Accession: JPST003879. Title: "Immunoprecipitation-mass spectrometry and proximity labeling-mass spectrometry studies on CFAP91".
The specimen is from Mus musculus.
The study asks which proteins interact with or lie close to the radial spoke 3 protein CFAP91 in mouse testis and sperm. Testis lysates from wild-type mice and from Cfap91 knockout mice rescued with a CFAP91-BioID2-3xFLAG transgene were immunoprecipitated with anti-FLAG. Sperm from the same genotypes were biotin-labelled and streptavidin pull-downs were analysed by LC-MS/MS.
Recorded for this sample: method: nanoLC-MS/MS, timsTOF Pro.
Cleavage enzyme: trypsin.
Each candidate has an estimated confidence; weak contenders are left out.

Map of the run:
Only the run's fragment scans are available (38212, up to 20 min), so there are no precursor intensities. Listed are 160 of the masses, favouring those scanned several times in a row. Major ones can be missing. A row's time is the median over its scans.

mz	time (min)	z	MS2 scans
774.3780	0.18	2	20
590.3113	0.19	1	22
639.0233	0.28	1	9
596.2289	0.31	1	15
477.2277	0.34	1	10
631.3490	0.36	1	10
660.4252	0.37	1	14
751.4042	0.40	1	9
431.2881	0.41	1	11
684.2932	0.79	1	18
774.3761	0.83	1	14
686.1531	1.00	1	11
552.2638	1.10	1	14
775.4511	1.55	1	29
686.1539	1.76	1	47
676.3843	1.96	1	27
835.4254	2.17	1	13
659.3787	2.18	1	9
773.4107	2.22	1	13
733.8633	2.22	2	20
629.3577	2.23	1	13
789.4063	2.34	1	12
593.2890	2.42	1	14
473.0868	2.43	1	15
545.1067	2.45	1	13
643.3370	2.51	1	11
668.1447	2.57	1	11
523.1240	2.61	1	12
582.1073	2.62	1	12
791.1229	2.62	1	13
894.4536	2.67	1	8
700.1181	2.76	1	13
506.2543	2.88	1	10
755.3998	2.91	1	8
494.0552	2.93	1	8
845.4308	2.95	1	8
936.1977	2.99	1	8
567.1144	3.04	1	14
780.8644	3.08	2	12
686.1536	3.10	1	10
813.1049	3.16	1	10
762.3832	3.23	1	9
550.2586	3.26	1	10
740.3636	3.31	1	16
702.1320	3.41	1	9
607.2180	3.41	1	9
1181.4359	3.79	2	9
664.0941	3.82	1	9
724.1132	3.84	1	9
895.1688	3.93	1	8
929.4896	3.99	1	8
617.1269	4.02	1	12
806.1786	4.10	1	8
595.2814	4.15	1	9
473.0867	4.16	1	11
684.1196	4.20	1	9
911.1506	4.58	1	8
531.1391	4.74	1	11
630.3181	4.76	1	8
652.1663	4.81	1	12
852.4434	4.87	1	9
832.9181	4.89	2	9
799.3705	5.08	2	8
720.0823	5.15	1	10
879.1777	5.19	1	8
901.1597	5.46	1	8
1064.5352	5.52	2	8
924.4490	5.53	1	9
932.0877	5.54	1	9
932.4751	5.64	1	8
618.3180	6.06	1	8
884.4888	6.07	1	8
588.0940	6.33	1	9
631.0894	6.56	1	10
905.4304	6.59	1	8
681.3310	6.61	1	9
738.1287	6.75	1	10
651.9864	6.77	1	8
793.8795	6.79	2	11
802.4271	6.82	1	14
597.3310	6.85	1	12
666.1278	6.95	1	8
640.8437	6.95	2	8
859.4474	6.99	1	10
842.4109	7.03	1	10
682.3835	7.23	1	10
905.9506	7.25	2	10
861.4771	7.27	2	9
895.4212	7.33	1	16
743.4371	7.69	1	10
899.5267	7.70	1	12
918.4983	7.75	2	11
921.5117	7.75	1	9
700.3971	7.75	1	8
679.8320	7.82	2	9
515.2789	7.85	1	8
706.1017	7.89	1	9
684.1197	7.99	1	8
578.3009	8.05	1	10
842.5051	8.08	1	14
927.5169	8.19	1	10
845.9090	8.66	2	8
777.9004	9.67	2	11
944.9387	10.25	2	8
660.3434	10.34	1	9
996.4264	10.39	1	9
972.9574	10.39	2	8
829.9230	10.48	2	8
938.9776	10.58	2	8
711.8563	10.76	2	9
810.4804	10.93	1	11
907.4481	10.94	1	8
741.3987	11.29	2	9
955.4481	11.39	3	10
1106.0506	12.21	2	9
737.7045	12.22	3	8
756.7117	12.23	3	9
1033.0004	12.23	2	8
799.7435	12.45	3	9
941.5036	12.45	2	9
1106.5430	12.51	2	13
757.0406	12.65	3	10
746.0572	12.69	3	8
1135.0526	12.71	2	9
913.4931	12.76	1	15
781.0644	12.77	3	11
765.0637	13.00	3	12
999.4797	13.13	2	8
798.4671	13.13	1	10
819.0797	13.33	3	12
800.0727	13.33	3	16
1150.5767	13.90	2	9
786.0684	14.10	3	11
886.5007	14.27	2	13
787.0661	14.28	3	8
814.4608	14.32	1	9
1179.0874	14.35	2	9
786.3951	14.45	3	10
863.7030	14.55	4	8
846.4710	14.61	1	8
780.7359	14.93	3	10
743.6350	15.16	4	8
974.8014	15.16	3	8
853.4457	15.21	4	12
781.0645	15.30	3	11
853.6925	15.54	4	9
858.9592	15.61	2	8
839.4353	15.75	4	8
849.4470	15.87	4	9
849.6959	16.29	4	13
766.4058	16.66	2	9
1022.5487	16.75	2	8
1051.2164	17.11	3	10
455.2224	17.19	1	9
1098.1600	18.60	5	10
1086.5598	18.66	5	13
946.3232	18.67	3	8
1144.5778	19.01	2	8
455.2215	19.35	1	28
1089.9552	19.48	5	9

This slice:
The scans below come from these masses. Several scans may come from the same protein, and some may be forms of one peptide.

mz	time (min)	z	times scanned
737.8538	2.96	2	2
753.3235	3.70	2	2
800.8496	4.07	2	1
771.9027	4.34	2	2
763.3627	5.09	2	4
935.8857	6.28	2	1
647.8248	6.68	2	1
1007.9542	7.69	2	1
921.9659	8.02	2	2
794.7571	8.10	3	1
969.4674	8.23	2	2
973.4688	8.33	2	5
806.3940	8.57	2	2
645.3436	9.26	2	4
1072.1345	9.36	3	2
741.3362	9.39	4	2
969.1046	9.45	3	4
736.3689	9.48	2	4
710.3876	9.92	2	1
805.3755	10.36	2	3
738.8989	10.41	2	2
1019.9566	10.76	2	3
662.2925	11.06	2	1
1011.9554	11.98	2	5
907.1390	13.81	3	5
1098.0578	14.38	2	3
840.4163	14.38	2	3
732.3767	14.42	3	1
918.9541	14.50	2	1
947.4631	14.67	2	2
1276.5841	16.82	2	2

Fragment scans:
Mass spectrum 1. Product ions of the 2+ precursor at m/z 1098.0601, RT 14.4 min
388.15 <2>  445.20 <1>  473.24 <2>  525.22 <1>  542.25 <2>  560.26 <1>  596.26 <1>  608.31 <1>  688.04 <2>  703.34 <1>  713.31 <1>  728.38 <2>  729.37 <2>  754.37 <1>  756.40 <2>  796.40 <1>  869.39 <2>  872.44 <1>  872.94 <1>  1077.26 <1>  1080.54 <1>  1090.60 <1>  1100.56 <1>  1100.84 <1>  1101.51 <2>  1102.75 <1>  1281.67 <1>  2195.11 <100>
What each peak is:
| m/z | ion |
|---|---|
| 754.37 | y7 |
| 869.39 | y8 +D |
| 1281.67 | y12 |
| 473.24 | b5 |
| 560.26 | b6 +S |
| 756.40 | b8 +PV |
| 1100.56 | b12 |
| 542.25 | b6-H2O |
| 2195.11 | precursor |
ID: IGNTSSPVGTVSLIDFSSNTAK - fairly confident
Protein: Calcium-binding and spermatid-specific protein 1 (Cabs1, Q8C633)

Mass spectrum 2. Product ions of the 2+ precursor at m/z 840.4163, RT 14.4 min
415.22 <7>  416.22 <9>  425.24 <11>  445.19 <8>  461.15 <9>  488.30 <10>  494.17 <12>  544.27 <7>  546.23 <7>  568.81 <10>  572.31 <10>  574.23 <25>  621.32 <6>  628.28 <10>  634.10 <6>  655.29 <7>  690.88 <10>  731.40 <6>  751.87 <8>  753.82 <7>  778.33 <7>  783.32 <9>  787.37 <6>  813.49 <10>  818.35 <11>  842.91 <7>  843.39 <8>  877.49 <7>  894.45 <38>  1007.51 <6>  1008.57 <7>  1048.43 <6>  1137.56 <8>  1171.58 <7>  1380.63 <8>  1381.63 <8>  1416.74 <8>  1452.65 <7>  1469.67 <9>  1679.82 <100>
What each peak is:
| m/z | ion |
|---|---|
| 488.30 | y4 |
| 731.40 | y6 +QD |
| 894.45 | y7 +Y |
| 568.81 | y9++ +EI |
| 1380.63 | y11 +DE |
| 415.22 | b4 |
| 544.27 | b5 +E |
| 655.29 | b6-H2O |
| 461.15 | internal-SDEE |
| 1381.63 | y11 M+1 |
ID: IVSDEEIYQDLLDK - fairly confident
Protein: V-type proton ATPase subunit E 2 (Atp6v1e2, Q9D593)

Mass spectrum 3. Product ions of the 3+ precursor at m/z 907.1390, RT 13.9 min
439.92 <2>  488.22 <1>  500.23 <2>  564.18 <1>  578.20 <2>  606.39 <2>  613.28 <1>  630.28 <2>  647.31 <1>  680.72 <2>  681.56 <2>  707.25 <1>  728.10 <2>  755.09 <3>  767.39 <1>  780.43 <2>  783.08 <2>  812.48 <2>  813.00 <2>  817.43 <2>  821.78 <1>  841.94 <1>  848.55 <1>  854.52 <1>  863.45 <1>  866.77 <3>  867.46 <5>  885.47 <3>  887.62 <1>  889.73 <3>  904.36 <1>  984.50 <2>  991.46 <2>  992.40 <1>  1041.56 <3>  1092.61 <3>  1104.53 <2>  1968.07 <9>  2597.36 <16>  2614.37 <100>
What each peak is: -
ID: unidentified

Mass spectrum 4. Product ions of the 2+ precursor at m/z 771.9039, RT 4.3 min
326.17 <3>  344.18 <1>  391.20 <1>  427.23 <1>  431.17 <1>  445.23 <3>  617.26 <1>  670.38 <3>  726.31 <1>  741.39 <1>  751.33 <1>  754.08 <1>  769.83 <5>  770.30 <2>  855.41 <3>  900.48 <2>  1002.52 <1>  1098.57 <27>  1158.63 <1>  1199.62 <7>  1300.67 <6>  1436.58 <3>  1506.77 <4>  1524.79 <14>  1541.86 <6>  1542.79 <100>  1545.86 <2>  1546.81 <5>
What each peak is:
| m/z | ion |
|---|---|
| 670.38 | y6 |
| 900.48 | y8 +ET |
| 1098.57 | y10 +PT |
| 1199.62 | y11 +T |
| 1300.67 | y12 +T |
| 344.18 | b3 +EIT |
| 445.23 | b4 +T |
| 326.17 | b3-H2O |
| 855.41 | b8-H2O |
| 1542.79 | precursor |
| 427.23 | internal-PNSK |
ID: EITTPTETPNSKPK - fairly confident
Protein: Calcium-binding and spermatid-specific protein 1 (Cabs1, Q8C633)

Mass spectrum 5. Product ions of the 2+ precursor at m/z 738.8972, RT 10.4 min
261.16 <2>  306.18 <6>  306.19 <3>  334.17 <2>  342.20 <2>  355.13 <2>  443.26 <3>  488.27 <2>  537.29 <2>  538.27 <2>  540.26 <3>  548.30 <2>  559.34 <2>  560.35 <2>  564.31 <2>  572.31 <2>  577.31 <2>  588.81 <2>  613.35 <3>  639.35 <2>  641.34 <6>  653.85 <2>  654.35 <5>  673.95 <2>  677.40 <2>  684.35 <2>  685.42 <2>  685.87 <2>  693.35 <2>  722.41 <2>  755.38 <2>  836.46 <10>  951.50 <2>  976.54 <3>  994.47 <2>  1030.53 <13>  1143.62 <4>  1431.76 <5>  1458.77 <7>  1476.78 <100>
What each peak is:
| m/z | ion |
|---|---|
| 722.41 | y6 |
| 836.46 | y7 +N |
| 1030.53 | y9 +GH |
| 1143.62 | y10 +L |
| 572.31 | y10++ |
| 653.85 | y11++ +Y |
| 334.17 | b2 +(+57.02)-LY |
| 641.34 | b5 +LGH |
| 755.38 | b6 +N |
| 443.26 | y4-NH3 |
| 306.18 | a2 |
| 613.35 | a5 |
| 1476.78 | precursor |
ID: (+57.02)-LYLGHNYVTAIR - tentative
Protein: Serotransferrin (Tf, Q921I1), if the peptide is right

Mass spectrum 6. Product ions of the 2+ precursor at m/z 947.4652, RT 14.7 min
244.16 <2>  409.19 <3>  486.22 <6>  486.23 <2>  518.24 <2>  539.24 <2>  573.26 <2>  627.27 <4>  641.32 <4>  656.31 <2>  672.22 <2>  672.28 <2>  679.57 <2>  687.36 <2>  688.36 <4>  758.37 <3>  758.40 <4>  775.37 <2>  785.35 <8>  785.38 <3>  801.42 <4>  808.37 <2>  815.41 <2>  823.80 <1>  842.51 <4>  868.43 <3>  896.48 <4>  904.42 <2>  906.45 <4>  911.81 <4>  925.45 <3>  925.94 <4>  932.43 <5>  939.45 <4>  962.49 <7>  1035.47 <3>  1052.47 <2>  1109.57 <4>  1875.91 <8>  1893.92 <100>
What each peak is:
| m/z | ion |
|---|---|
| 244.16 | y2 +PK |
| 687.36 | y6 |
| 758.40 | y7 +A |
| 962.49 | y9 +FG |
| 1109.57 | y10 +F |
| 868.43 | y16++ |
| 486.22 | b4 |
| 672.28 | b6 +AD |
| 785.38 | b7 +I |
| 932.43 | b8 +F |
| 539.24 | b5-H2O |
| 1893.92 | precursor |
ID: (+57.02)-TPTEADIFFGADNTIPK - fairly confident
Protein: Calcium-binding and spermatid-specific protein 1 (Cabs1, Q8C633)

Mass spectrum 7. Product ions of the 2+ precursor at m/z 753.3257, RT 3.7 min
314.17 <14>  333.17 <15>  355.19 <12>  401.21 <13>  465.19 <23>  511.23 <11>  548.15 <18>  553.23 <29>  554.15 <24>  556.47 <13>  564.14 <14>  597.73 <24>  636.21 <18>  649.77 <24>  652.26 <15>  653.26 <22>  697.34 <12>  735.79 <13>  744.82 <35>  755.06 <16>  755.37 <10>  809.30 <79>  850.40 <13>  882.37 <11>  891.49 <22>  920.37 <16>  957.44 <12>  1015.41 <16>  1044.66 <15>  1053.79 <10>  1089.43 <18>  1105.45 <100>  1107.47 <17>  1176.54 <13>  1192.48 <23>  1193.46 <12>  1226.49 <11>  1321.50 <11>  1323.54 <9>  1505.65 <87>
What each peak is:
| m/z | ion |
|---|---|
| 809.30 | y7 |
| 1105.45 | y10 +PAQ |
| 553.23 | y10++ |
| 1192.48 | y11 +S |
| 1321.50 | y12 +E |
| 314.17 | b3 +ALE |
| 401.21 | b4 +S |
| 697.34 | b7 +PAQ |
| 652.26 | y12-H2O++ |
| 850.40 | b9-H2O |
| 744.82 | precursor-NH3++ |
ID: ALESPAQGNSDEC(+57.02)K - tentative
Protein: Nuclear pore complex protein Nup50 (Nup50l, Q3V2K7), if the peptide is right

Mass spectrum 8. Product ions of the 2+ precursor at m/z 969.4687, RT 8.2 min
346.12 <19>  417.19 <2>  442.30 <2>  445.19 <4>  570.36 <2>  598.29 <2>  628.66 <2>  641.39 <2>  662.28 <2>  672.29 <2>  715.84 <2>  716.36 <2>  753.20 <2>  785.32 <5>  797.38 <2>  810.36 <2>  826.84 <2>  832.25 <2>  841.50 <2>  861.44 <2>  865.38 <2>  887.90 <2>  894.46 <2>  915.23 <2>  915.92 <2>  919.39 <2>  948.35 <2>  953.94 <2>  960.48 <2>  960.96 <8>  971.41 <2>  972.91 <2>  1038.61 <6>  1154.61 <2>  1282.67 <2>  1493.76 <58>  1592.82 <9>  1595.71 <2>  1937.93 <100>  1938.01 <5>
What each peak is:
| m/z | ion |
|---|---|
| 442.30 | y4 |
| 570.36 | y5 +Q |
| 641.39 | y6 +A |
| 1038.61 | y10 |
| 1282.67 | y12 +ED |
| 1493.76 | y14 +PN |
| 1592.82 | y15 +V |
| 861.44 | y16++ +E |
| 346.12 | b3 +SEE |
| 445.19 | b4 +V |
| 785.32 | b7 +PNE |
| 1595.71 | b15 |
| 417.19 | a4 |
| 960.48 | precursor-H2O++ |
| 960.96 | precursor-NH3++ |
| 1937.93 | precursor |
ID: SEEVPNEDPTAQAQVPVK - confident
Protein: ATP-dependent RNA helicase TDRD9 (Tdrd9, Q14BI7)

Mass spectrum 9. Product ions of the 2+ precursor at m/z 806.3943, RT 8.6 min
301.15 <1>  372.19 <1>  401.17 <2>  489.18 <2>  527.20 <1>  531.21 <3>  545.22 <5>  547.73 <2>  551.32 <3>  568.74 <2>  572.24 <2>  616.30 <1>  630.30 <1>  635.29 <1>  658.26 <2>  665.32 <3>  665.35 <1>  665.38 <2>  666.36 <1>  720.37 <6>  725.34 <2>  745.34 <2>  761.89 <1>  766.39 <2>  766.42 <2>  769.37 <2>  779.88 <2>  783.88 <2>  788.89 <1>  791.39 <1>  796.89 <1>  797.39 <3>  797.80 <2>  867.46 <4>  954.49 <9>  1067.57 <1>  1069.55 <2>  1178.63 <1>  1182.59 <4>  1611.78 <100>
What each peak is:
| m/z | ion |
|---|---|
| 551.32 | y5 |
| 665.35 | y6 +N |
| 766.42 | y7 +T |
| 867.46 | y8 +T |
| 954.49 | y9 +S |
| 1067.57 | y10 +L |
| 1182.59 | y11 +D |
| 720.37 | y13++ +KE |
| 301.15 | b2 +(+57.02)-DK |
| 545.22 | b4 +ED |
| 745.34 | b6 +LS |
| 527.20 | b4-H2O |
| 797.39 | precursor-H2O++ |
| 1611.78 | precursor |
| 372.19 | internal-NSGL |
ID: (+57.02)-DKEDLSTTNSGLFK - leaning; or D(+57.02)KEDLSTTNSGLFK - doubtful
These differ only in where the modification sits.
Protein: Calcium-binding and spermatid-specific protein 1 (Cabs1, Q8C633)

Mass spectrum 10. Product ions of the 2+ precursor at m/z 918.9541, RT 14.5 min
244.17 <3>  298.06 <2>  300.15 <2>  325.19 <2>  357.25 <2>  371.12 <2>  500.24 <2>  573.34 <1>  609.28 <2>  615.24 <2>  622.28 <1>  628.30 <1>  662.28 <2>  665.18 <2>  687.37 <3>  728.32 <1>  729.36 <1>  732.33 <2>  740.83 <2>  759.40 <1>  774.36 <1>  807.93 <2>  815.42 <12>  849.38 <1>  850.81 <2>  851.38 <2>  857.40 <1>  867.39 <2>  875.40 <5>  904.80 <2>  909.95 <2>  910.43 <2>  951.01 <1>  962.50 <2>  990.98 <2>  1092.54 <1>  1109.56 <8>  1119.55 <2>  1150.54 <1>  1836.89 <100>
Against scan 6, this peptide measures about 57.02 Da lighter. The peaks in common include that scan's y2, y6, y9 and y10. Shifted by that mass: scan 6's b8 to 875.40.
What each peak is:
| m/z | ion |
|---|---|
| 244.17 | y2 +PK |
| 357.25 | y3 +I |
| 687.37 | y6 +DNT |
| 815.42 | y8 +GA |
| 962.50 | y9 +F |
| 1109.56 | y10 +F |
| 300.15 | b3 +TPT |
| 500.24 | b5 +EA |
| 875.40 | b8 +DIF |
| 1150.54 | b11 +FGA |
| 1092.54 | y10-NH3 |
| 857.40 | b8-H2O |
| 909.95 | precursor-H2O++ |
| 910.43 | precursor-NH3++ |
| 1836.89 | precursor |
ID: TPTEADIFFGADNTIPK - confident
Protein: Calcium-binding and spermatid-specific protein 1 (Cabs1, Q8C633)

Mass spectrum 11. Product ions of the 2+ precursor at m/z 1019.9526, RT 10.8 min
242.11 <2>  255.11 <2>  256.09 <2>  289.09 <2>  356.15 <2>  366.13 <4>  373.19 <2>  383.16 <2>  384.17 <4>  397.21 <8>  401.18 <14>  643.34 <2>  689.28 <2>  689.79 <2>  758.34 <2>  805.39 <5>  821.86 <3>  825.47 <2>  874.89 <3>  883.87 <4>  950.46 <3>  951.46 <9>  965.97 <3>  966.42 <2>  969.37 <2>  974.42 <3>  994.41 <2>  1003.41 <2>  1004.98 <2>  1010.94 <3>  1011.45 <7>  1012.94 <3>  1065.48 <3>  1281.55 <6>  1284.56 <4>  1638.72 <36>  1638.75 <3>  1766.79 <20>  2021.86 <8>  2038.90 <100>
What each peak is:
| m/z | ion |
|---|---|
| 397.21 | y3 +YSK |
| 643.34 | y5 +FV |
| 950.46 | y8 +GSY |
| 1065.48 | y9 +D |
| 1281.55 | y11 +DT |
| 1638.72 | y14 +PIM(+15.99) |
| 1766.79 | y15 +Q |
| 401.18 | b3 +(+57.02)-NTQ |
| 758.34 | b6 +PIM(+15.99) |
| 974.42 | b8 +DT |
| 874.89 | y15-H2O++ |
| 255.11 | b2-H2O |
| 256.09 | b2-NH3 |
| 383.16 | b3-H2O |
| 373.19 | a3 |
| 1010.94 | precursor-H2O++ |
| 1011.45 | precursor-NH3++ |
| 2038.90 | precursor |
| 689.28 | internal-PIM(+15.99)DTD |
ID: (+57.02)-NTQPIM(+15.99)DTDGSYFVYSK - tentative
Protein: Ig gamma-1 chain C region, membrane-bound form (Ighg1, P01869) (or a close relative), if the peptide is right

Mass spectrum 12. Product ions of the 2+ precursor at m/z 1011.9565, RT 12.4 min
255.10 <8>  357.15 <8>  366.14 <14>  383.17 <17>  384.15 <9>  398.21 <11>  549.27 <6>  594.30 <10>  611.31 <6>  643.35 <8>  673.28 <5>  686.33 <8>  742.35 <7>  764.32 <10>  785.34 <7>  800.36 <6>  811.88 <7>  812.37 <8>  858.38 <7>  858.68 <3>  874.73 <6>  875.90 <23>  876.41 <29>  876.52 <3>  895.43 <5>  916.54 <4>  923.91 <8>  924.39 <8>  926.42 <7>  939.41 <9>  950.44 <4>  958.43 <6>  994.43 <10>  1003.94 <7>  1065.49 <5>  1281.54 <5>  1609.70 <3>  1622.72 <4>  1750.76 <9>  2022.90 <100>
What each peak is:
| m/z | ion |
|---|---|
| 643.35 | y5 |
| 950.44 | y8 +GSY |
| 1065.49 | y9 +D |
| 1281.54 | y11 +DT |
| 1622.72 | y14 +PIM |
| 811.88 | y14++ |
| 1750.76 | y15 +Q |
| 875.90 | y15++ |
| 926.42 | y16++ +T |
| 611.31 | b5 |
| 742.35 | b6 +M |
| 958.43 | b8 +DT |
| 876.41 | y7-NH3 |
| 255.10 | b2-H2O |
| 383.17 | b3-H2O |
| 384.15 | b3-NH3 |
| 594.30 | b5-NH3 |
| 1609.70 | b14-NH3 |
| 2022.90 | precursor |
ID: (+57.02)-NTQPIMDTDGSYFVYSK - fairly confident
Protein: Ig gamma-1 chain C region, membrane-bound form (Ighg1, P01869) (or a close relative)

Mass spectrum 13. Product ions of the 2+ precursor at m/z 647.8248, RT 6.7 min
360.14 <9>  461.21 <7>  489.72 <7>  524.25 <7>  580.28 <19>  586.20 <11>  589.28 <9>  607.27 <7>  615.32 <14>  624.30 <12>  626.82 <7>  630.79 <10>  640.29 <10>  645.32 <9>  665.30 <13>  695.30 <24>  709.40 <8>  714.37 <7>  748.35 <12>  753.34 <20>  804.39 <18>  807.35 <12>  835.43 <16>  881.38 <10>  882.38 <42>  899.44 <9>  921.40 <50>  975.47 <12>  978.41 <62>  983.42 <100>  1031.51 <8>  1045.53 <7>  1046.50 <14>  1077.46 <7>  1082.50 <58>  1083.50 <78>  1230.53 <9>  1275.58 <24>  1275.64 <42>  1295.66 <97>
What each peak is:
| m/z | ion |
|---|---|
| 624.30 | y5 |
| 753.34 | y6 +E |
| 882.38 | y7 +E |
| 983.42 | y8 +T |
| 1082.50 | y9 +V |
| 607.27 | y5-NH3 |
| 589.28 | y10-H2O++ |
| 360.14 | internal-TEE |
| 1083.50 | y9 M+1 |
ID: VIVTEEYANEK - confident
Protein: Cholesterol transporter ABCA5 (Abca5, Q8K448)

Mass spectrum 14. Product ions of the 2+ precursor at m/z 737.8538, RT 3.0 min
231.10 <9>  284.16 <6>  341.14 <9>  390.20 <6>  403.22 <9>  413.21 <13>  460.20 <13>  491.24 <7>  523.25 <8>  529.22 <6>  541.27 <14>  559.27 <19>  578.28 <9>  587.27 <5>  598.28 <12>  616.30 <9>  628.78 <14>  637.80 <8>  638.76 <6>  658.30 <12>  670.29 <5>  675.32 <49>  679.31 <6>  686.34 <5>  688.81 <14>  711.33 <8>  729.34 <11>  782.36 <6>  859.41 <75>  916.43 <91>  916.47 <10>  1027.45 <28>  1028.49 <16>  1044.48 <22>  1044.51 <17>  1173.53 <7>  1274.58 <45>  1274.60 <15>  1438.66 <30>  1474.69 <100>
What each peak is:
| m/z | ion |
|---|---|
| 390.20 | y3 +NEK |
| 491.24 | y4 +T |
| 578.28 | y5 +S |
| 675.32 | y6 +P |
| 859.41 | y8 +PS |
| 916.43 | y9 +G |
| 1044.51 | y10 +Q |
| 1173.53 | y11 +E |
| 587.27 | y11++ |
| 1274.58 | y12 +T |
| 637.80 | y12++ |
| 559.27 | b5 |
| 616.30 | b6 +G |
| 658.30 | y6-NH3 |
| 1027.45 | y10-NH3 |
| 628.78 | y12-H2O++ |
| 679.31 | y13-H2O++ |
| 284.16 | b3-H2O |
| 413.21 | b4-H2O |
| 541.27 | b5-H2O |
| 598.28 | b6-H2O |
| 782.36 | b8-H2O |
| 729.34 | precursor-NH3++ |
| 1474.69 | precursor |
| 231.10 | internal-TE |
| 460.20 | internal-TTEQ |
ID: VTTEQGPSPSTNEK - confident
Protein: Axonemal dynein light chain domain-containing protein 1 (Axdnd1, Q3UZ57)

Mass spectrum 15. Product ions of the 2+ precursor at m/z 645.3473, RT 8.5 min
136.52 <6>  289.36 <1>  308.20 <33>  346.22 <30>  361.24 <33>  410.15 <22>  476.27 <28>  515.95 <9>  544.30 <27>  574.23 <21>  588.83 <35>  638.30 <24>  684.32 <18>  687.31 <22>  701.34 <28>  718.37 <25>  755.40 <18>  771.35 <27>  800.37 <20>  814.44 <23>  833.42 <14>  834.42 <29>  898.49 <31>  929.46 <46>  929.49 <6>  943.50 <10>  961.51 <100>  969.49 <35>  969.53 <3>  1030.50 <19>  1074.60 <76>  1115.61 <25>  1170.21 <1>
What each peak is:
| m/z | ion |
|---|---|
| 361.24 | y3 +TLK |
| 476.27 | y4 +D |
| 833.42 | y7 +DEL |
| 961.51 | y8 +K |
| 1074.60 | y9 +L |
| 701.34 | b6 |
| 814.44 | b7 +L |
| 929.46 | b8 +D |
| 1030.50 | b9 +T |
| 943.50 | y8-H2O |
| 684.32 | b6-NH3 |
ID: SQLKDELDTLK - confident
Protein: Coiled-coil domain-containing protein 39 (Ccdc39, Q9D5Y1)

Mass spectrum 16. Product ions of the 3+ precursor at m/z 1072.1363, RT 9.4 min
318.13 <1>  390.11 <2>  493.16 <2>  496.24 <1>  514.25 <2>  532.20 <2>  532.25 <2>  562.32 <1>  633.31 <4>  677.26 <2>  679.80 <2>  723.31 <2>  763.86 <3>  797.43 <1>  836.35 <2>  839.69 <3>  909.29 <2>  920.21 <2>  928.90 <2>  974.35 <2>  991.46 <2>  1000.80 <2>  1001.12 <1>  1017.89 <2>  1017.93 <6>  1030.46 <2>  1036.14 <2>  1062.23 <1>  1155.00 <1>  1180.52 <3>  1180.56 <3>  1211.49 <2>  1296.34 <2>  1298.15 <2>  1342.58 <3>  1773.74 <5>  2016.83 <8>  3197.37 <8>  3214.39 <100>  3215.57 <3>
What each peak is:
| m/z | ion |
|---|---|
| 562.32 | y5 |
| 1180.56 | y11 |
| 928.90 | y17++ |
| 1155.00 | y21++ |
| 318.13 | b3 +SET |
| 532.25 | b5 +TI |
| 633.31 | b6 +T |
| 679.80 | b13++ |
| 723.31 | b14++ +S |
| 1773.74 | b17 +VND |
| 1017.93 | b19++ +C(+57.02)T |
| 514.25 | b5-H2O |
| 763.86 | b15-H2O++ |
| 2016.83 | b19-H2O |
| 3214.39 | precursor |
ID: SETTITSEGDHVTSVNDC(+57.02)TPDGDFSTTVNK - fairly confident
Protein: Calcium-binding and spermatid-specific protein 1 (Cabs1, Q8C633)

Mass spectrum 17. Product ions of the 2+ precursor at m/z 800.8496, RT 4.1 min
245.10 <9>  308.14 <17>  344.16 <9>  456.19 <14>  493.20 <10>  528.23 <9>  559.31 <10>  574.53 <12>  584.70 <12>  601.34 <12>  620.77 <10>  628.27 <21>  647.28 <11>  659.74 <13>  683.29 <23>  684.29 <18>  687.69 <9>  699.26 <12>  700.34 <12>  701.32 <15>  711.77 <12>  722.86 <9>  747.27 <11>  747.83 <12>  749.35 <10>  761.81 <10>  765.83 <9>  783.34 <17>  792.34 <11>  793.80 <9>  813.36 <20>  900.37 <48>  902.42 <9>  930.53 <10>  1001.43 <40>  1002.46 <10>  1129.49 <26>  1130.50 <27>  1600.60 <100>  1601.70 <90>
What each peak is:
| m/z | ion |
|---|---|
| 813.36 | y7 |
| 1001.43 | y9 +TS |
| 1129.49 | y11 +GA |
| 344.16 | b4 |
| 701.32 | b8 |
| 528.23 | y10-NH3++ |
| 620.77 | y12-NH3++ |
| 684.29 | b8-NH3 |
| 792.34 | precursor-NH3++ |
| 1130.50 | y11 M+1 |
ID: ANSAQGATSTSC(+57.02)NFGK - fairly confident
Protein: Nuclear pore complex protein Nup50 (Nup50l, Q3V2K7)

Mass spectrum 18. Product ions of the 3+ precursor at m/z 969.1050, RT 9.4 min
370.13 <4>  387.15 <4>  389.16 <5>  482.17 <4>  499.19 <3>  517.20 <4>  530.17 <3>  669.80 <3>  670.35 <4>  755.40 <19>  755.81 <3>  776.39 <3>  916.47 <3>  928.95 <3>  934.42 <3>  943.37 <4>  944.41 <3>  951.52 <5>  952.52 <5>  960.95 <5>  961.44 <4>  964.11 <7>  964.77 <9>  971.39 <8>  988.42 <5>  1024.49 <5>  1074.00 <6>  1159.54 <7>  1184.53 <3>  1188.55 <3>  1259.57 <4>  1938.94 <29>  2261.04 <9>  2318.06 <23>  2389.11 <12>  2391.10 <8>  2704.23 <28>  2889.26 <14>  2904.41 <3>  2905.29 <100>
What each peak is:
| m/z | ion |
|---|---|
| 1074.00 | y18++ |
| 2261.04 | y19 +N |
| 2318.06 | y20 +G |
| 1159.54 | y20++ |
| 2389.11 | y21 +A |
| 1259.57 | y22++ +E |
| 2704.23 | y23 +W |
| 517.20 | b4 |
| 1184.53 | y10-NH3 |
| 499.19 | b4-H2O |
| 2905.29 | precursor |
ID: SNWEAGNTFTC(+57.02)SVLHEGLHNHHTEK - fairly confident
Protein: Ig gamma-1 chain C region, membrane-bound form (Ighg1, P01869)

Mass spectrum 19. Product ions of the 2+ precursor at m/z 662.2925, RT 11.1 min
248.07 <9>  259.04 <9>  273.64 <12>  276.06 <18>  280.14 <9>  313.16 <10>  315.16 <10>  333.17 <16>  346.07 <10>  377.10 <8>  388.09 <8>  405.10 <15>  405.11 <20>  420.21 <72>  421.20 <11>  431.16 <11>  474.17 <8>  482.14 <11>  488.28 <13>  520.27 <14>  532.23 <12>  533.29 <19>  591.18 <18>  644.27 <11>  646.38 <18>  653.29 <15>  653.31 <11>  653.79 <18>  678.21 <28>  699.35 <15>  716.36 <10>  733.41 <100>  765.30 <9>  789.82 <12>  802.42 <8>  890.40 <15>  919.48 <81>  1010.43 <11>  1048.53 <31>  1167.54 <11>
What each peak is:
| m/z | ion |
|---|---|
| 333.17 | y3 +EGK |
| 420.21 | y4 +S |
| 533.29 | y5 +I |
| 646.38 | y6 +I |
| 733.41 | y7 +S |
| 919.48 | y8 +W |
| 1048.53 | y9 +E |
| 276.06 | b2 +C(+57.02)D |
| 405.11 | b3 +E |
| 591.18 | b4 +W |
| 678.21 | b5 +S |
| 315.16 | y3-H2O |
| 248.07 | a2 |
| 653.29 | precursor-H2O++ |
| 653.79 | precursor-NH3++ |
| 431.16 | internal-DEW |
ID: C(+57.02)DEWSIISEGK - confident
Protein: Serotransferrin (Tf, Q921I1)

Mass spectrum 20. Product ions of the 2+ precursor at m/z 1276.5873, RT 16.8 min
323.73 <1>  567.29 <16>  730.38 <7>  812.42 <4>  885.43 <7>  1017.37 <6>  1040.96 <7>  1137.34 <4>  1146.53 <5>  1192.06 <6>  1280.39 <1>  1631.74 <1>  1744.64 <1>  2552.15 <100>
What each peak is:
| m/z | ion |
|---|---|
| 567.29 | y4 |
| 885.43 | y7 +GNF |
| 1146.53 | y9 +C(+57.02)T |
| 1040.96 | y18++ |
| 812.42 | b8-H2O |
ID: AVLTSQETLFGGSDC(+57.02)TGNFC(+57.02)LFK - tentative
Protein: Serotransferrin (Tf, Q921I1), if the peptide is right

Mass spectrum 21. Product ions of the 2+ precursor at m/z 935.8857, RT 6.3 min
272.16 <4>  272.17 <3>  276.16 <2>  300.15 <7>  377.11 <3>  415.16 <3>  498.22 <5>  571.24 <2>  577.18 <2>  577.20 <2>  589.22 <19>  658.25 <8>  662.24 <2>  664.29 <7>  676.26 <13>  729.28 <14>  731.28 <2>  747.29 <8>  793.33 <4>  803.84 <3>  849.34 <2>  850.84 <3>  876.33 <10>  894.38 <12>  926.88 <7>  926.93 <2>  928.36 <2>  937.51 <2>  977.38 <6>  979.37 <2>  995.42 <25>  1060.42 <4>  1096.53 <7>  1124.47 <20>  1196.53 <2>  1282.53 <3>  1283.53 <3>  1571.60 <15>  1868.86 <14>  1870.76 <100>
What each peak is:
| m/z | ion |
|---|---|
| 276.16 | y2 +EK |
| 664.29 | y5 +DC(+57.02)I |
| 793.33 | y6 +E |
| 894.38 | y7 +T |
| 995.42 | y8 +T |
| 498.22 | y8++ |
| 1124.47 | y9 +E |
| 1282.53 | y11 +SA |
| 1571.60 | y13 +C(+57.02)E |
| 850.84 | y14++ +E |
| 300.15 | b2 +(+57.02)-IE |
| 589.22 | b4 +C(+57.02)E |
| 676.26 | b5 +S |
| 747.29 | b6 +A |
| 876.33 | b7 +E |
| 977.38 | b8 +T |
| 658.25 | b5-H2O |
| 729.28 | b6-H2O |
| 1060.42 | b9-H2O |
| 272.16 | a2 |
| 926.88 | precursor-H2O++ |
| 1870.76 | precursor |
| 1283.53 | y11 M+1 |
ID: (+57.02)-IEC(+57.02)ESAETTEDC(+57.02)IEK - fairly confident
Protein: Serotransferrin (Tf, Q921I1)

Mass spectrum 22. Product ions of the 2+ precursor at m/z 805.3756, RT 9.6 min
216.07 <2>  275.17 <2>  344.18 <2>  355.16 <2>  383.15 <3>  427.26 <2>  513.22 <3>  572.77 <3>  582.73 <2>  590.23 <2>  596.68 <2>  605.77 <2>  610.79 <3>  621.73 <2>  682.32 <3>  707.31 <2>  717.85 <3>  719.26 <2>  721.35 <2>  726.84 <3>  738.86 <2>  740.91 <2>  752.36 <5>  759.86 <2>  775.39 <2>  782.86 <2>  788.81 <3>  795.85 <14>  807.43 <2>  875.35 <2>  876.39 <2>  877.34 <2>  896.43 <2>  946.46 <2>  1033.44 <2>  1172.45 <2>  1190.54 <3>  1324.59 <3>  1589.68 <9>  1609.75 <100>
What each peak is: -
ID: unassigned

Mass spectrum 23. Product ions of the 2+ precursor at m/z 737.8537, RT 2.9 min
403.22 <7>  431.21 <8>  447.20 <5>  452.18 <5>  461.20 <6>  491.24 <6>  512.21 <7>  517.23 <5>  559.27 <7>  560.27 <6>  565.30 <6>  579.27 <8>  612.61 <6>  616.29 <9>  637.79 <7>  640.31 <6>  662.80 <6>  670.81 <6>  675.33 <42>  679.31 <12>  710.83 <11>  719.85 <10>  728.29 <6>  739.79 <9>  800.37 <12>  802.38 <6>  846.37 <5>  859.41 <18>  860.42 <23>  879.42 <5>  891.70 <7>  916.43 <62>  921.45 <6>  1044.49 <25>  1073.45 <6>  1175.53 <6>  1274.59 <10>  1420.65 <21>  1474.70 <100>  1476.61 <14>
The same precursor as scan 14 and at about the same time. Recurring here: that scan's b6, y4, y6, y8, y9, y10, y12 and y12++.
What each peak is:
| m/z | ion |
|---|---|
| 491.24 | y4 |
| 675.33 | y6 +PS |
| 859.41 | y8 +PS |
| 916.43 | y9 +G |
| 1044.49 | y10 +Q |
| 1274.59 | y12 +TE |
| 637.79 | y12++ |
| 431.21 | b4 |
| 559.27 | b5 +Q |
| 616.29 | b6 +G |
| 800.37 | b8 +PS |
| 560.27 | y5-H2O |
| 679.31 | y13-H2O++ |
| 879.42 | b9-H2O |
| 1474.70 | precursor |
ID: VTTEQGPSPSTNEK - fairly confident
Protein: Axonemal dynein light chain domain-containing protein 1 (Axdnd1, Q3UZ57)

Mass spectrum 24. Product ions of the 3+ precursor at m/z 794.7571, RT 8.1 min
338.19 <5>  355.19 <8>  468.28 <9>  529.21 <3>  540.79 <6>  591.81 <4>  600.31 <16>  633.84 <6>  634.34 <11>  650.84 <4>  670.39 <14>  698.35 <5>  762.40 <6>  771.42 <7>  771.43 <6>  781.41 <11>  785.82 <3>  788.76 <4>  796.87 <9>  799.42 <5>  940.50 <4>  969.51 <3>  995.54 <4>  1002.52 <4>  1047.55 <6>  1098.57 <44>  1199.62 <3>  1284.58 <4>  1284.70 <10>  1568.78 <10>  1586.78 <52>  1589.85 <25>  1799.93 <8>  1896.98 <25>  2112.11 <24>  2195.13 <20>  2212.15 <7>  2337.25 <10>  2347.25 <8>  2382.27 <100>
What each peak is:
| m/z | ion |
|---|---|
| 670.39 | y6 |
| 771.43 | y7 +T |
| 1098.57 | y10 +PTE |
| 1199.62 | y11 +T |
| 600.31 | y11++ |
| 650.84 | y12++ +T |
| 1799.93 | y16 |
| 1896.98 | y17 +P |
| 2212.15 | y20 +TTL |
| 969.51 | b8 |
| 1284.70 | b11 +ITT |
| 540.79 | y10-H2O++ |
| 1047.55 | y19-NH3++ |
| 2195.13 | y20-NH3 |
| 355.19 | b3-H2O |
| 468.28 | b4-H2O |
| 633.84 | b11-H2O++ |
| 634.34 | b11-NH3++ |
| 788.76 | precursor-H2O+++ |
| 2382.27 | precursor |
ID: (+57.02)-LTTLPEKEITTPTETPNSKPK - doubtful
Protein: Calcium-binding and spermatid-specific protein 1 (Cabs1, Q8C633), if the peptide is right

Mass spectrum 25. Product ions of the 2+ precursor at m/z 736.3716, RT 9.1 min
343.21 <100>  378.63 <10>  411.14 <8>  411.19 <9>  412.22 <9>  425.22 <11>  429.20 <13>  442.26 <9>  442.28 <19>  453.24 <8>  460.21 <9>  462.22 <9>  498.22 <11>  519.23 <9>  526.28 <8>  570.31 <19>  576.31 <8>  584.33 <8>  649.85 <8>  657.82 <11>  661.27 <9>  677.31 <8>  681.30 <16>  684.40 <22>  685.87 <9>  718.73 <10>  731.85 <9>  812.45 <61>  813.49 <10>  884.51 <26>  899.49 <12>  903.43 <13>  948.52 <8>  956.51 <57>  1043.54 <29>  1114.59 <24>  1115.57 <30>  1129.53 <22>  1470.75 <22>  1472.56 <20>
What each peak is:
| m/z | ion |
|---|---|
| 343.21 | y3 +PAR |
| 442.28 | y4 +V |
| 684.40 | y6 +LE |
| 812.45 | y7 +Q |
| 899.49 | y8 +S |
| 956.51 | y9 +G |
| 1043.54 | y10 +S |
| 1114.59 | y11 +A |
| 429.20 | b4 |
| 1129.53 | b11 |
| 411.19 | b4-H2O |
| 498.22 | b5-H2O |
ID: DLEASGSQLEVPAR - confident
Protein: Leucine rich repeat containing 37A (Lrrc37a, B1AWG4)

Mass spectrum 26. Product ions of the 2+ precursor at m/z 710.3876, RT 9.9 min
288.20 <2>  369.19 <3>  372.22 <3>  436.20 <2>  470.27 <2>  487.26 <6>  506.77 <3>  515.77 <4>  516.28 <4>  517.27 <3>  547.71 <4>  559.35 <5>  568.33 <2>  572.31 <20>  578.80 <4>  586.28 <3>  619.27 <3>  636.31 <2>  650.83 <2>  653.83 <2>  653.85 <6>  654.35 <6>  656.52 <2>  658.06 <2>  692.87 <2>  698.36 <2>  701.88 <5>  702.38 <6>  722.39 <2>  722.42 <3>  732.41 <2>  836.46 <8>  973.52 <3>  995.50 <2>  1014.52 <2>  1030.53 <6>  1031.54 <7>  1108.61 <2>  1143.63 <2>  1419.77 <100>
What each peak is:
| m/z | ion |
|---|---|
| 288.20 | y2 +IR |
| 559.35 | y5 +VTA |
| 722.42 | y6 +Y |
| 836.46 | y7 +N |
| 973.52 | y8 +H |
| 487.26 | y8++ |
| 1030.53 | y9 +G |
| 515.77 | y9++ |
| 1143.63 | y10 +L |
| 572.31 | y10++ |
| 653.85 | y11++ +Y |
| 698.36 | b6 |
| 506.77 | y9-H2O++ |
| 372.22 | b3-H2O |
| 701.88 | precursor-NH3++ |
| 1419.77 | precursor |
| 654.35 | y11++ M+1 |
ID: LYLGHNYVTAIR - confident
Protein: Serotransferrin (Tf, Q921I1)

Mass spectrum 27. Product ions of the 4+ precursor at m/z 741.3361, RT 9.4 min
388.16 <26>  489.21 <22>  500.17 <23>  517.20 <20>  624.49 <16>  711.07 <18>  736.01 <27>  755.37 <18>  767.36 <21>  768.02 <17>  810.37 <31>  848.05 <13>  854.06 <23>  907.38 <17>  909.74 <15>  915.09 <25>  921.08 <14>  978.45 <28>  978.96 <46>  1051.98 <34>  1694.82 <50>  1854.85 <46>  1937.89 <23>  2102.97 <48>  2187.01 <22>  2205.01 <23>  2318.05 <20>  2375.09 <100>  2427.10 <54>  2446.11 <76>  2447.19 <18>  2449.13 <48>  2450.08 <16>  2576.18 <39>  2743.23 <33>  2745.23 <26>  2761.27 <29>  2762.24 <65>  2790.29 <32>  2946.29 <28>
What each peak is:
| m/z | ion |
|---|---|
| 1694.82 | y14 |
| 1854.85 | y15 +C(+57.02) |
| 978.45 | y16++ +T |
| 2102.97 | y17 +F |
| 1051.98 | y17++ |
| 2318.05 | y19 +NT |
| 2375.09 | y20 +G |
| 2446.11 | y21 +A |
| 921.08 | y23+++ +WE |
| 388.16 | b3 +SNW |
| 517.20 | b4 +E |
| 1937.89 | y16-H2O |
| 2743.23 | y23-H2O |
| 500.17 | b4-NH3 |
| 489.21 | a4 |
| 978.96 | y16++ M+1 |
ID: SNWEAGNTFTC(+57.02)SVLHEGLHNH(+57.02)HTEK - doubtful; or SNWEAGNTFTC(+57.02)SVLHEGLHNHH(+57.02)TEK - doubtful; or SNWEAGNTFTC(+57.02)SVLHEGLH(+57.02)NHHTEK - doubtful; or SNWEAGNTFTC(+57.02)SVLH(+57.02)EGLHNHHTEK - doubtful
These differ only in where the modification sits.
Protein: Ig gamma-1 chain C region, membrane-bound form (Ighg1, P01869), if the peptide is right

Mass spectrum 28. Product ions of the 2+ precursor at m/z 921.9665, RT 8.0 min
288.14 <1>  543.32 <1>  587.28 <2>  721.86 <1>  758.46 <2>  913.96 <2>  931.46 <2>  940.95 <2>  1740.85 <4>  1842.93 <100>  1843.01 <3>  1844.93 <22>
What each peak is:
| m/z | ion |
|---|---|
| 543.32 | y5 |
| 758.46 | y7 +SK |
| 721.86 | y14++ |
| 288.14 | b2 +(+57.02)-VM |
| 587.28 | b5 +LGE |
| 1842.93 | precursor |
ID: (+57.02)-VMLGETNPADSKPGTIR - doubtful
Protein: Nucleoside diphosphate kinase B (Nme2, Q01768) (or a close relative), if the peptide is right

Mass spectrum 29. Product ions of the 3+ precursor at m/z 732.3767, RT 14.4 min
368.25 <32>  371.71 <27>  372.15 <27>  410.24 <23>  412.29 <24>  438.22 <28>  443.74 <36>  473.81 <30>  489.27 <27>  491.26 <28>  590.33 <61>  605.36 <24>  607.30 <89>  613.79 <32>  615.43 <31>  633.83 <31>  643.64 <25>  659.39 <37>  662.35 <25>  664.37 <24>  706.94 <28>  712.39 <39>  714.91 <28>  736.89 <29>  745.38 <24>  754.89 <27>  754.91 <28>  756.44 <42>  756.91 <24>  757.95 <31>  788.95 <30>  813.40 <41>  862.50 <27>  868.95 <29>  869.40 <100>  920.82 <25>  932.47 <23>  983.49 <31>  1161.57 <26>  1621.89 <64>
What each peak is:
| m/z | ion |
|---|---|
| 607.30 | y6 |
| 869.40 | y8 +DF |
| 813.40 | b9 |
ID: IGNTSSPVGTVSLIDFSSNTAK - tentative
Protein: Calcium-binding and spermatid-specific protein 1 (Cabs1, Q8C633), if the peptide is right

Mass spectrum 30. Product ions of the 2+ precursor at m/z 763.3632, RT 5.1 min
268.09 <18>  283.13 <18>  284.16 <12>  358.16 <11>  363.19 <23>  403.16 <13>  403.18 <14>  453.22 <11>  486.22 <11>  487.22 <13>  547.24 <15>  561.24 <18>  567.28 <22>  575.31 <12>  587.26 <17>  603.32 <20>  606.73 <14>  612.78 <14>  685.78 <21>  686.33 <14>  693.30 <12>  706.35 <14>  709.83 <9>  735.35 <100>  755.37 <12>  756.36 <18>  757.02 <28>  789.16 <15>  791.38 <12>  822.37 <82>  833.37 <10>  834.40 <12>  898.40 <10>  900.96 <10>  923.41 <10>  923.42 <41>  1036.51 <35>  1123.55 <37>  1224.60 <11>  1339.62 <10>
What each peak is:
| m/z | ion |
|---|---|
| 363.19 | y3 +ESK |
| 735.35 | y7 |
| 822.37 | y8 +S |
| 923.42 | y9 +T |
| 1036.51 | y10 +L |
| 1123.55 | y11 +S |
| 1224.60 | y12 +T |
| 1339.62 | y13 +D |
| 403.18 | b4 |
| 791.38 | b8 |
| 453.22 | y9-H2O++ |
| 686.33 | b7-H2O |
ID: VSDTSLTSPSTSESK - confident
Protein: Axonemal dynein light chain domain-containing protein 1 (Axdnd1, Q3UZ57)

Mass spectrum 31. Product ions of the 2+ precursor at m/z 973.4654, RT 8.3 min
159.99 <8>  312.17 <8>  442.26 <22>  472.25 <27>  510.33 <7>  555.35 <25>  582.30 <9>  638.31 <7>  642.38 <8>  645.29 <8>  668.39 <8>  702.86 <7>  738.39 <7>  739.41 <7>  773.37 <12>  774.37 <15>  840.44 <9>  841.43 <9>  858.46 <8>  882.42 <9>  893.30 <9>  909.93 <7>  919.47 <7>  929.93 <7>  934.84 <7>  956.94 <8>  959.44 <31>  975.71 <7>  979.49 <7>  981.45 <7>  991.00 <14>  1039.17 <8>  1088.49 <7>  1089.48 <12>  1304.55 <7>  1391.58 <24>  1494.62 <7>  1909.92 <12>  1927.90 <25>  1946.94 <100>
What each peak is:
| m/z | ion |
|---|---|
| 472.25 | y4 |
| 773.37 | y7 +TEA |
| 959.44 | y9 +GE |
| 1088.49 | y10 +E |
| 1304.55 | y12 +SE |
| 1391.58 | y13 +S |
| 442.26 | b4 |
| 555.35 | b5 +I |
| 642.38 | b6 +S |
| 858.46 | b8 +SE |
| 840.44 | b8-H2O |
ID: (+57.02)-GTILISSEEGETEANNPK - tentative
Protein: SUMO-activating enzyme subunit 2 (Uba2, Q9Z1F9), if the peptide is right

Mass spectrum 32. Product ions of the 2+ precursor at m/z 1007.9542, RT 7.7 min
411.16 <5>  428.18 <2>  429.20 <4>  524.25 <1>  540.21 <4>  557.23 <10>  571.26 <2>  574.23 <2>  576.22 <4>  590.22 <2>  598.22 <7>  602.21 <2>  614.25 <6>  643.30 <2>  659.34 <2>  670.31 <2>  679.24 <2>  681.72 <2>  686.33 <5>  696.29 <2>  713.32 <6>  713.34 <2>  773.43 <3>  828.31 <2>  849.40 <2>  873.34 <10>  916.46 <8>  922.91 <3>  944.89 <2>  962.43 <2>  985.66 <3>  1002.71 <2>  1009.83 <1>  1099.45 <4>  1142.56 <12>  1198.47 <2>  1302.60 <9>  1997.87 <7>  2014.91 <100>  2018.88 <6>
What each peak is:
| m/z | ion |
|---|---|
| 659.34 | y6 |
| 916.46 | y9 +GSI |
| 1142.56 | y11 +PE |
| 1302.60 | y12 +C(+57.02) |
| 428.18 | b3 +(+57.02)-NQQ |
| 557.23 | b4 +E |
| 614.25 | b5 +G |
| 713.32 | b6 +V |
| 873.34 | b7 +C(+57.02) |
| 1099.45 | b9 +PE |
| 643.30 | y12-NH3++ |
| 849.40 | y16-H2O++ |
| 411.16 | b3-NH3 |
| 540.21 | b4-NH3 |
| 696.29 | b6-NH3 |
| 2014.91 | precursor |
ID: (+57.02)-NQQEGVC(+57.02)PEGSIDNSPVK - doubtful
Protein: Serotransferrin (Tf, Q921I1), if the peptide is right

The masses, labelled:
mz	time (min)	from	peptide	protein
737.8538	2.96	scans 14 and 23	VTTEQGPSPSTNEK	Axdnd1
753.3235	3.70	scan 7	ALESPAQGNSDEC(+57.02)K (uncertain)	Nup50l, if the peptide is right
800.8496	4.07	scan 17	ANSAQGATSTSC(+57.02)NFGK	Nup50l
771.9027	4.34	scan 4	EITTPTETPNSKPK	Cabs1
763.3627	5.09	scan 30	VSDTSLTSPSTSESK	Axdnd1
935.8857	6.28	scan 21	(+57.02)-IEC(+57.02)ESAETTEDC(+57.02)IEK	Tf
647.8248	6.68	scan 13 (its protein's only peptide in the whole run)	VIVTEEYANEK	Abca5 (rests on one peptide)
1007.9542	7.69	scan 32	(+57.02)-NQQEGVC(+57.02)PEGSIDNSPVK (only a guess)	Tf, if the peptide is right
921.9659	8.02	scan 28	(+57.02)-VMLGETNPADSKPGTIR (only a guess)	Nme2 (or a close relative), if the peptide is right
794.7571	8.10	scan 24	(+57.02)-LTTLPEKEITTPTETPNSKPK (only a guess)	Cabs1, if the peptide is right
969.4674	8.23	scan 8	SEEVPNEDPTAQAQVPVK	Tdrd9
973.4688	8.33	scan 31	(+57.02)-GTILISSEEGETEANNPK (only a guess)	Uba2, if the peptide is right
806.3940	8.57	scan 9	(+57.02)-DKEDLSTTNSGLFK (site uncertain)	Cabs1
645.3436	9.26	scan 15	SQLKDELDTLK	Ccdc39
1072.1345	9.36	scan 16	SETTITSEGDHVTSVNDC(+57.02)TPDGDFSTTVNK	Cabs1
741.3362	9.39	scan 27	SNWEAGNTFTC(+57.02)SVLHEGLHNH(+57.02)HTEK (only a guess)	Ighg1, if the peptide is right
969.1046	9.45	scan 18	SNWEAGNTFTC(+57.02)SVLHEGLHNHHTEK	Ighg1
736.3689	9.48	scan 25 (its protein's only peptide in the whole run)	DLEASGSQLEVPAR	Lrrc37a (rests on one peptide)
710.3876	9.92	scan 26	LYLGHNYVTAIR	Tf
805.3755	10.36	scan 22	unknown	-
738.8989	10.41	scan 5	(+57.02)-LYLGHNYVTAIR (only a guess)	Tf, if the peptide is right
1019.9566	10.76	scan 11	(+57.02)-NTQPIM(+15.99)DTDGSYFVYSK (only a guess)	Ighg1 (or a close relative), if the peptide is right
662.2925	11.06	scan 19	C(+57.02)DEWSIISEGK	Tf
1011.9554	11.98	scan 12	(+57.02)-NTQPIMDTDGSYFVYSK	Ighg1 (or a close relative)
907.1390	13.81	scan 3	unknown	-
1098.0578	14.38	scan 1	IGNTSSPVGTVSLIDFSSNTAK	Cabs1
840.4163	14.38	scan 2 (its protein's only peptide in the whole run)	IVSDEEIYQDLLDK	Atp6v1e2 (rests on one peptide)
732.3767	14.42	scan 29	IGNTSSPVGTVSLIDFSSNTAK (uncertain)	Cabs1, if the peptide is right
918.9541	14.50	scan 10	TPTEADIFFGADNTIPK	Cabs1
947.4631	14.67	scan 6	(+57.02)-TPTEADIFFGADNTIPK	Cabs1
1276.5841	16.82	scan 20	AVLTSQETLFGGSDC(+57.02)TGNFC(+57.02)LFK (uncertain)	Tf, if the peptide is right

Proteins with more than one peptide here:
- Scans 1, 4, 6, 9, 10 and 16: 5 peptides of Calcium-binding and spermatid-specific protein 1 (Cabs1, Q8C633). These scans cover residues 20-66, 93-106, 118-139 and 367-380 of its 391 residues. Scans 24 and 29 may belong here too.
- Scans 12 and 18: 2 peptides of Ig gamma-1 chain C region, membrane-bound form (Ighg1, P01869). These scans cover residues 270-286 and 292-316 of its 393 residues. 1 of the peptides could also come from a close relative. Scans 11 and 27 may belong here too.
- Scans 14, 23 and 30: 2 peptides of Axonemal dynein light chain domain-containing protein 1 (Axdnd1, Q3UZ57). These scans cover residues 6-20 and 944-957 of its 1111 residues.
- Scans 19, 21 and 26: 3 peptides of Serotransferrin (Tf, Q921I1). These scans cover residues 332-343 and 373-398 of its 697 residues. Scans 5, 20 and 32 may belong here too.